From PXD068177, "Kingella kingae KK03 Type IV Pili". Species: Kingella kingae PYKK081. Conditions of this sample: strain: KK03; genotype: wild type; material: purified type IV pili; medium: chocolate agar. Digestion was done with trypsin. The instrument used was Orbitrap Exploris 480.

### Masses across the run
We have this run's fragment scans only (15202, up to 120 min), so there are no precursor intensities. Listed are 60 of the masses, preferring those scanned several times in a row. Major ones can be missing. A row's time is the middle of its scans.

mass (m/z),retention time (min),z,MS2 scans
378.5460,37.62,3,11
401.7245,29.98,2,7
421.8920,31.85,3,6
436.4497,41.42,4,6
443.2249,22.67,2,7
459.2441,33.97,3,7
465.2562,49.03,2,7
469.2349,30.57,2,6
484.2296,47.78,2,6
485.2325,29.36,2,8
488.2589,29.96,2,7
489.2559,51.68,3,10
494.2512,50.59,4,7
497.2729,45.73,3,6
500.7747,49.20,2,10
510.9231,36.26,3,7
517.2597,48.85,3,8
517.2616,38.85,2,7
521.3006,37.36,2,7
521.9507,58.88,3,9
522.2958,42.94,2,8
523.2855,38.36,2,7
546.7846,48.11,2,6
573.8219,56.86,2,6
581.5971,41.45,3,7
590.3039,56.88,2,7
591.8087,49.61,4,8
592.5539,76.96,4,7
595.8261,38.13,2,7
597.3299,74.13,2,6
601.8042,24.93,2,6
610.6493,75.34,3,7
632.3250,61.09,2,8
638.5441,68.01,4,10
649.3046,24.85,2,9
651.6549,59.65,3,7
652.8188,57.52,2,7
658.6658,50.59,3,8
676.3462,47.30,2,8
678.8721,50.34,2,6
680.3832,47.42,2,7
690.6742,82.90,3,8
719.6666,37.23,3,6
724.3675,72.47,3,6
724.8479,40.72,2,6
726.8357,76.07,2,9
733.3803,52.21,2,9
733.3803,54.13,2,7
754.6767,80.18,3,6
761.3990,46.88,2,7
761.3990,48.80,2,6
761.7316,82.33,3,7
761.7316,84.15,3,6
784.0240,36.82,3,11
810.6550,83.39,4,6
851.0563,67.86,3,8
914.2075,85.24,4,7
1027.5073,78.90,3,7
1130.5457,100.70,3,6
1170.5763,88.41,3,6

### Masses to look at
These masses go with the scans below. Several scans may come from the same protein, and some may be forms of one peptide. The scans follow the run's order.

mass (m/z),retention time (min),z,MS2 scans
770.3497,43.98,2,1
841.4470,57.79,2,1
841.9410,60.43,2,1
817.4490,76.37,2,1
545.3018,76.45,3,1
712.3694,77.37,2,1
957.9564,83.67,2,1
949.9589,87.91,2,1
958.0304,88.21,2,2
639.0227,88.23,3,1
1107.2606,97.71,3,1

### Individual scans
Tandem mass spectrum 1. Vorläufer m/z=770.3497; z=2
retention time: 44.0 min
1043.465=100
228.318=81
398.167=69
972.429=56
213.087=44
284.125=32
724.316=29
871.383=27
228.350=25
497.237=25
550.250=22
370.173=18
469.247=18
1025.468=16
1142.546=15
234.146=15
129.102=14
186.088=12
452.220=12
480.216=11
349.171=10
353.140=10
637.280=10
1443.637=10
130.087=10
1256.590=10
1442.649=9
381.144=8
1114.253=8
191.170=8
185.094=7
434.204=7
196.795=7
Putative peptide: PDANVATFSSNSDSK
Confidence: confident
What each peak is:
y1-18 129.10
y1-17 130.09
a2 185.09
int AN 186.09
b2 213.09
y2 234.15
b3 284.13
y3 349.17
a4 370.17
b4-17 381.14
b4 398.17
b5-17 480.22
b5 497.24
y5 550.25
y6 637.28
y7 724.32
y8 871.38
y9 972.43
y10-18 1025.47
y10 1043.47
y11 1142.55
y12 1256.59
y14 1442.65

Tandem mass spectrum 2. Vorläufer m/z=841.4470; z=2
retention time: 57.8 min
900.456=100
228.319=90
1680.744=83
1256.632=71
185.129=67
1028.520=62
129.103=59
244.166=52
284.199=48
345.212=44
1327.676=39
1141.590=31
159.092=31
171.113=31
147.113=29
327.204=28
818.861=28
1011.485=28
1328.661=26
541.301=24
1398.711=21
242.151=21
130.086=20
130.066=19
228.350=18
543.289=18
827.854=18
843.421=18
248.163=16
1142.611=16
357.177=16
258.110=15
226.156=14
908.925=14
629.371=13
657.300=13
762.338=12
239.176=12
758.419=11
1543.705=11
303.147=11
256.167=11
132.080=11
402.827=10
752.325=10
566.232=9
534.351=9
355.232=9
Putative peptide: LAVAADLQGSNVNGQPK
Confidence: confident
What each peak is:
y1-18 129.10
y1-17 130.09
y1 147.11
int AV 171.11
b2 185.13
y2-18 226.16
int LQ 242.15
y2 244.17
int AAD 258.11
b3 284.20
b4 355.23
int DLQ 357.18
b6 541.30
y5 543.29
y8 843.42
y9 900.46
y10-17 1011.49
y10 1028.52
y11 1141.59
y12 1256.63
y13 1327.68
y14 1398.71

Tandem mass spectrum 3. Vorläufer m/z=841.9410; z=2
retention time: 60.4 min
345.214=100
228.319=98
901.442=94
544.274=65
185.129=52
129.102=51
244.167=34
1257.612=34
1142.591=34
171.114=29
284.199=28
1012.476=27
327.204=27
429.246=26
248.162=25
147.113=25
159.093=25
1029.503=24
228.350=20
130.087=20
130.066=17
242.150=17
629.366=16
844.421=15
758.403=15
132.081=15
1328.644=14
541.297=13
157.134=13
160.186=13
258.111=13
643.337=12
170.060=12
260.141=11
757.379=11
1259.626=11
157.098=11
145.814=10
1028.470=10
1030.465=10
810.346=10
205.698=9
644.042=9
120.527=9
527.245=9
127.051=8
Compared with scan 2, this peptide measures about 0.99 Da heavier. The peaks in common include that scan's b2, b3, b6, y1 and y2. Shifted by that mass: that scan's y5 to 544.27, y8 to 844.42, y9 to 901.44, y10 to 1029.50, y11 to 1142.59.
Putative peptide: LAVAADLQGSNVN[Deamidated]GQPK
Confidence: confident
What each peak is:
y1-18 129.10
y1-17 130.09
y1 147.11
a2 157.13
int AV 171.11
b2 185.13
int LQ 242.15
y2 244.17
int AAD 258.11
b3 284.20
y4 429.25
y5-17 527.25
b6 541.30
y5 544.27
y6 643.34
y7 757.38
y8 844.42
y9 901.44
y10-17 1012.48
y10 1029.50
y11 1142.59
y12 1257.61
y13 1328.64

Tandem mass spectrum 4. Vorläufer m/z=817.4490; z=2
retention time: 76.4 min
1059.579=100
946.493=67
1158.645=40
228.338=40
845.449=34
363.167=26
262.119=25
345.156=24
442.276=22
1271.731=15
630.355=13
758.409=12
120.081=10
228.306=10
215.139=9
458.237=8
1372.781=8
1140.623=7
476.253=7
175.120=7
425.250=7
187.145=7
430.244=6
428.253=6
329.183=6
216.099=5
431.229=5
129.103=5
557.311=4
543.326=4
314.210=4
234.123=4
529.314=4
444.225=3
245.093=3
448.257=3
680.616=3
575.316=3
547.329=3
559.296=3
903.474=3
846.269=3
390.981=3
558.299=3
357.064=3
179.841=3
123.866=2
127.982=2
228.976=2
Putative peptide: FNTLVLTSQSTPGIR
Confidence: confident
What each peak is:
immonium F 120.08
y1 175.12
int TL-28 187.15
int TL 215.14
int NT 216.10
a2 234.12
b2-17 245.09
b2 262.12
int TLV 314.21
int NTL 329.18
b3-18 345.16
b3 363.17
y4-17 425.25
int NTLV 428.25
y4 442.28
a4 448.26
b4-18 458.24
b4 476.25
y5 543.33
b5-18 557.31
b5-17 558.30
b5 575.32
y6 630.36
y7 758.41
y8 845.45
y9 946.49
y10 1059.58
y11-18 1140.62
y11 1158.65
y12 1271.73
y13 1372.78

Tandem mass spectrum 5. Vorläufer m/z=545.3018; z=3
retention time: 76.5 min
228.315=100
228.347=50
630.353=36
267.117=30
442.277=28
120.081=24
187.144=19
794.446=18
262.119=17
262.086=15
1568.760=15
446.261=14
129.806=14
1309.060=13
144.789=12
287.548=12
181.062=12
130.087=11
Same neutral mass as scan 4, in a different charge state and at about the same time. Shared peaks include that scan's b2, y4 and y6.
Putative peptide: FNTLVLTSQSTPGIR
Confidence: possible
What each peak is:
immonium F 120.08
b2 262.12
y4 442.28
y6 630.35

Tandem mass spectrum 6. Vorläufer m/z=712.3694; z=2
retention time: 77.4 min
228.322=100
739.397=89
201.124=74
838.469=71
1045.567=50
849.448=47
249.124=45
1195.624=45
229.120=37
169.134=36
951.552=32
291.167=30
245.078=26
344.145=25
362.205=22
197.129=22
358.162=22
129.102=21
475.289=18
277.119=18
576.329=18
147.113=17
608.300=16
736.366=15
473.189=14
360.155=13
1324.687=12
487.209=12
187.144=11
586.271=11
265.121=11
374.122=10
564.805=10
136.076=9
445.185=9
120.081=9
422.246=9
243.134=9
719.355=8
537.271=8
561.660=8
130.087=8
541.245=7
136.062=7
Putative peptide: VEDELVYTLASGK
Confidence: confident
What each peak is:
y1-18 129.10
y1-17 130.09
immonium Y 136.08
y1 147.11
a2 201.12
b2 229.12
int EL 243.13
int ED 245.08
int YT 265.12
y3 291.17
b3 344.15
int DEL 358.16
y4 362.21
int EDE 374.12
b4 473.19
y5 475.29
b5 586.27
y7 739.40
y8 838.47
y9 951.55
y11 1195.62

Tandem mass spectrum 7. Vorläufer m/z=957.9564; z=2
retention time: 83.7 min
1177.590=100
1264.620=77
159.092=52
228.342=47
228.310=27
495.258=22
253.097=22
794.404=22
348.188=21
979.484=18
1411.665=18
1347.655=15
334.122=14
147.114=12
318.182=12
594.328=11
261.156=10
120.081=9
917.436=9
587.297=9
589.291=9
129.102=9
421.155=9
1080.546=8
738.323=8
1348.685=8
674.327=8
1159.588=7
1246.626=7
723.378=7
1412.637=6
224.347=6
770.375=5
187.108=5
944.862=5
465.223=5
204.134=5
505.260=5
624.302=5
Putative peptide: FGIWM[Oxidation]SPTGQAEVFSGGK
Confidence: confident
What each peak is:
immonium F 120.08
y1-18 129.10
y1 147.11
immonium W 159.09
y2-17 187.11
y2 204.13
y3 261.16
b3 318.18
int WM[Oxidation] 334.12
y4 348.19
int WM[Oxidation]S 421.16
y5 495.26
b5-64 587.30
y12^2 589.29
y6 594.33
y13-17^2 624.30
b6-64 674.33
y7 723.38
b6 738.32
y8 794.40
y10 979.48
y11 1080.55
y12-18 1159.59
y12 1177.59
y13-18 1246.63
y13 1264.62
y14-64 1347.66
y14 1411.67

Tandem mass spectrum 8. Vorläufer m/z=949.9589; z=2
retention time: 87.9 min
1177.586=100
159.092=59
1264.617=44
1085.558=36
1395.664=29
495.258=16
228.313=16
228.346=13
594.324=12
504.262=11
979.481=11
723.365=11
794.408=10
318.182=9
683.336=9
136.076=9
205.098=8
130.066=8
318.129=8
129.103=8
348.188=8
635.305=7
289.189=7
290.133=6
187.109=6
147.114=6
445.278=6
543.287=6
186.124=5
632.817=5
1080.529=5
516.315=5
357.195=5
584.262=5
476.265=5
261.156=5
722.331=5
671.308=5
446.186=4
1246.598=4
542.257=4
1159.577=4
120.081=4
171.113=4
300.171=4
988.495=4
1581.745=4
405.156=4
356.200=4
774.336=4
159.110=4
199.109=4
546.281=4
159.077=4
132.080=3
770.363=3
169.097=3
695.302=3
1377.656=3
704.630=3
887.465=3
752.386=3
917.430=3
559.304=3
Relative to scan 7, the neutral mass is about 16.00 Da lighter. Shared peaks include scan 7's y5, y6, y7, y8, y10, y11, y12 and y13. Moved by the same mass: that scan's b6 to 722.33, y14 to 1395.66.
Putative peptide: FGIWMSPTGQAEVFSGGK
Confidence: confident
What each peak is:
immonium F 120.08
y1-18 129.10
y1 147.11
int TG 159.08
immonium W 159.09
int GI 171.11
y2-18 186.12
y2-17 187.11
int PT 199.11
b2 205.10
y3 261.16
int WM-28 290.13
b3-18 300.17
int WM 318.13
b3 318.18
y4 348.19
int GIW 357.20
a4 476.27
y5 495.26
b4 504.26
y6 594.32
y13^2 632.82
b5 635.31
b6 722.33
y7 723.37
y8 794.41
y10 979.48
y11 1080.53
y12-18 1159.58
y12 1177.59
y13-18 1246.60
y13 1264.62
y14-18 1377.66
y14 1395.66
y15 1581.75

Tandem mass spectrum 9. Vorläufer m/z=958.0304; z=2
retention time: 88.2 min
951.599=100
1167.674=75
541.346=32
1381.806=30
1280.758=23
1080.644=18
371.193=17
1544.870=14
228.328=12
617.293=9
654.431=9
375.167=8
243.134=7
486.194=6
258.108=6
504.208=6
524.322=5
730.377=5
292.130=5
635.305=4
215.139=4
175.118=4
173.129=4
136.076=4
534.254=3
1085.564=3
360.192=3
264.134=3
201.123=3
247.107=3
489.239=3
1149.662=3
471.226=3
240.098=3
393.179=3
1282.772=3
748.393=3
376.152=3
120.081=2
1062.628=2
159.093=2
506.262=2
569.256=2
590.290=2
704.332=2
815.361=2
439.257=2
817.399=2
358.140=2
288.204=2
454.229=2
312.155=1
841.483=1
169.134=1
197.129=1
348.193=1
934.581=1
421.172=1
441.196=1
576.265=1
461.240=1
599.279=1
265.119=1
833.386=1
Putative peptide: IEQYTISEPSIIPGVLR
Confidence: confident
What each peak is:
immonium Y 136.08
int IS-28 173.13
y1 175.12
int IS 201.12
a2 215.14
int EQ-18 240.10
b2 243.13
int YT-18 247.11
int EQ 258.11
int QY-28 264.13
int YT 265.12
y2 288.20
int QY 292.13
b3 371.19
int QYT-18 375.17
int QYT 393.18
int EQY 421.17
a4 506.26
y5-17 524.32
b4 534.25
y5 541.35
b5-18 617.29
b5 635.31
y6 654.43
b6-18 730.38
b6 748.39
y9-17 934.58
y9 951.60
y10-18 1062.63
y10 1080.64
y11-18 1149.66
y11 1167.67
y12 1280.76
y13 1381.81
y14 1544.87

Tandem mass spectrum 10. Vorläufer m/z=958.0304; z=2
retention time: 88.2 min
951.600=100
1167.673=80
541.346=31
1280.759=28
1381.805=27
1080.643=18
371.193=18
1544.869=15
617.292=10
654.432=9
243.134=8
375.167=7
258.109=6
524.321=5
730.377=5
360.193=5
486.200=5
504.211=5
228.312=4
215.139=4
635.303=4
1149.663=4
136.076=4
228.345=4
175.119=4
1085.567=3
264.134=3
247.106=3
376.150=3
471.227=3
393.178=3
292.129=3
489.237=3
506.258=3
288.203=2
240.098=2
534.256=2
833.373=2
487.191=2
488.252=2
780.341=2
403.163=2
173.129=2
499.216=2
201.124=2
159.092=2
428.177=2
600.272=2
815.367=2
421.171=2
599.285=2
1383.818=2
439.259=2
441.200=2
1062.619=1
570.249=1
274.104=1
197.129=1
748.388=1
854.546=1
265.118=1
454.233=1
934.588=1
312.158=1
The same precursor as scan 9 and at about the same time. Shared peaks include that scan's y5, y6, y9, y10, y11, y12, y13 and y14.
Putative peptide: IEQYTISEPSIIPGVLR
Confidence: confident
What each peak is:
immonium Y 136.08
int IS-28 173.13
y1 175.12
int IS 201.12
a2 215.14
int EQ-18 240.10
b2 243.13
int YT-18 247.11
int EQ 258.11
int QY-28 264.13
int YT 265.12
y2 288.20
int QY 292.13
b3 371.19
int QYT-18 375.17
int QYT 393.18
int EQY-18 403.16
int EQY 421.17
a4 506.26
y5-17 524.32
b4 534.26
y5 541.35
b5-18 617.29
b5 635.30
y6 654.43
b6-18 730.38
b6 748.39
y8 854.55
y9 951.60
y10 1080.64
y11-18 1149.66
y11 1167.67
y12 1280.76
y13 1381.81
y14 1544.87

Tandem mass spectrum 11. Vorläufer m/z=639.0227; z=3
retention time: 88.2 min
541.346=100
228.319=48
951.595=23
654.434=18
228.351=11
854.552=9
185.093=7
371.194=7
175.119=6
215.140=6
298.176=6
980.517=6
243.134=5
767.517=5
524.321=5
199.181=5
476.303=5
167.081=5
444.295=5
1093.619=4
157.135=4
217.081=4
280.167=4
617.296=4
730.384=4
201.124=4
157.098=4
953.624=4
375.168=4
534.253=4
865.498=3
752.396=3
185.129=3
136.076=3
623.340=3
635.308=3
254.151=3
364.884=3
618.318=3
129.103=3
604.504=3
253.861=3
The same neutral mass as scan 9, at another charge and at about the same time. Recurring here: that scan's b2, b3, b4, b5, y1, y5, y6 and y9.
Putative peptide: IEQYTISEPSIIPGVLR
Confidence: confident
What each peak is:
int GV-28 129.10
immonium Y 136.08
int GV 157.10
int PS-18 167.08
y1 175.12
int PS 185.09
int IS 201.12
a2 215.14
int SE 217.08
b2 243.13
int PGV 254.15
int PSI-18 280.17
int PSI 298.18
b3 371.19
y4 444.30
y9^2 476.30
y5-17 524.32
b4 534.25
y5 541.35
b5-18 617.30
b5 635.31
y6 654.43
b6-18 730.38
y7 767.52
y8 854.55
y9 951.60

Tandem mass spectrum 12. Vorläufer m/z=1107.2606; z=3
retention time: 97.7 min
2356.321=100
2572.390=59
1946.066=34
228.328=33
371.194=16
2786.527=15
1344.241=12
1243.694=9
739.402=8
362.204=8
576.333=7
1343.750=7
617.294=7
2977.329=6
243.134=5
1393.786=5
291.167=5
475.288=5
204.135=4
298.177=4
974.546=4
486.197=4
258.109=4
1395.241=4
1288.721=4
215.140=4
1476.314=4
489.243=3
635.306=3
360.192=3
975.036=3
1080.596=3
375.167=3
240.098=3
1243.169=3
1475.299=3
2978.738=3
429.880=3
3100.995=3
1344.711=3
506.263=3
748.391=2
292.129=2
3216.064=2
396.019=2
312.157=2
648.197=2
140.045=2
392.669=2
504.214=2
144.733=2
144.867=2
Relative to scan 11, the neutral mass is about 1404.71 Da heavier. Recurring here: that scan's b2, b3 and b5. Moved by the same mass: scan 11's y5 to 1946.07 (y18 here), y9 to 2356.32 (y22 here).
Putative peptide: IEQYTISEPSIIPGVLRVEDELVYTLASGK
Confidence: confident
What each peak is:
y2 204.14
a2 215.14
int EQ-18 240.10
b2 243.13
int EQ 258.11
y3 291.17
int QY 292.13
int PSI 298.18
y4 362.20
b3 371.19
y5 475.29
int QYTI 506.26
y6 576.33
b5-18 617.29
b5 635.31
y7 739.40
b6 748.39
y10 1080.60
y27^2 1475.30
y18 1946.07
y22 2356.32
y24 2572.39
y26 2786.53

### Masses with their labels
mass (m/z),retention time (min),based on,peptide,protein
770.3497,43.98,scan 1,PDANVATFSSNSDSK,Hemoglobin-haptoglobin-utilization protein (A0AAX2J343) (or a close relative)
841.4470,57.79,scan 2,LAVAADLQGSNVNGQPK,Hemoglobin-haptoglobin-utilization protein (A0AAX2J343) (or a close relative)
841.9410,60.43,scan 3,LAVAADLQGSNVN[Deamidated]GQPK,Hemoglobin-haptoglobin-utilization protein (A0AAX2J343) (or a close relative)
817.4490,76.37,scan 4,FNTLVLTSQSTPGIR,Hemoglobin-haptoglobin-utilization protein (A0AAX2J343) (or a close relative)
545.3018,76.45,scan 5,FNTLVLTSQSTPGIR (uncertain),"Hemoglobin-haptoglobin-utilization protein (A0AAX2J343) (or a close relative), if the peptide is right"
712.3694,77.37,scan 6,VEDELVYTLASGK,Hemoglobin-haptoglobin-utilization protein (A0AAX2J343) (or a close relative)
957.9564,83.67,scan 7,FGIWM[Oxidation]SPTGQAEVFSGGK,Hemoglobin-haptoglobin-utilization protein (A0AAX2J343) (or a close relative)
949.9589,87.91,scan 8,FGIWMSPTGQAEVFSGGK,Hemoglobin-haptoglobin-utilization protein (A0AAX2J343) (or a close relative)
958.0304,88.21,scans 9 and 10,IEQYTISEPSIIPGVLR,Hemoglobin-haptoglobin-utilization protein (A0AAX2J343) (or a close relative)
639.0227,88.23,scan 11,IEQYTISEPSIIPGVLR,Hemoglobin-haptoglobin-utilization protein (A0AAX2J343) (or a close relative)
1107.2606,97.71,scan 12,IEQYTISEPSIIPGVLRVEDELVYTLASGK,Hemoglobin-haptoglobin-utilization protein (A0AAX2J343) (or a close relative)

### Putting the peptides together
- Scans 1, 2, 3, 4, 6, 7, 8, 9, 10, 11 and 12: 7 peptides of Hemoglobin-haptoglobin-utilization protein (NCTC10529_01094, A0AAX2J343). These scans cover residues 53-97, 104-118 and 156-190 of its 342 residues. Scan 5 may belong here too.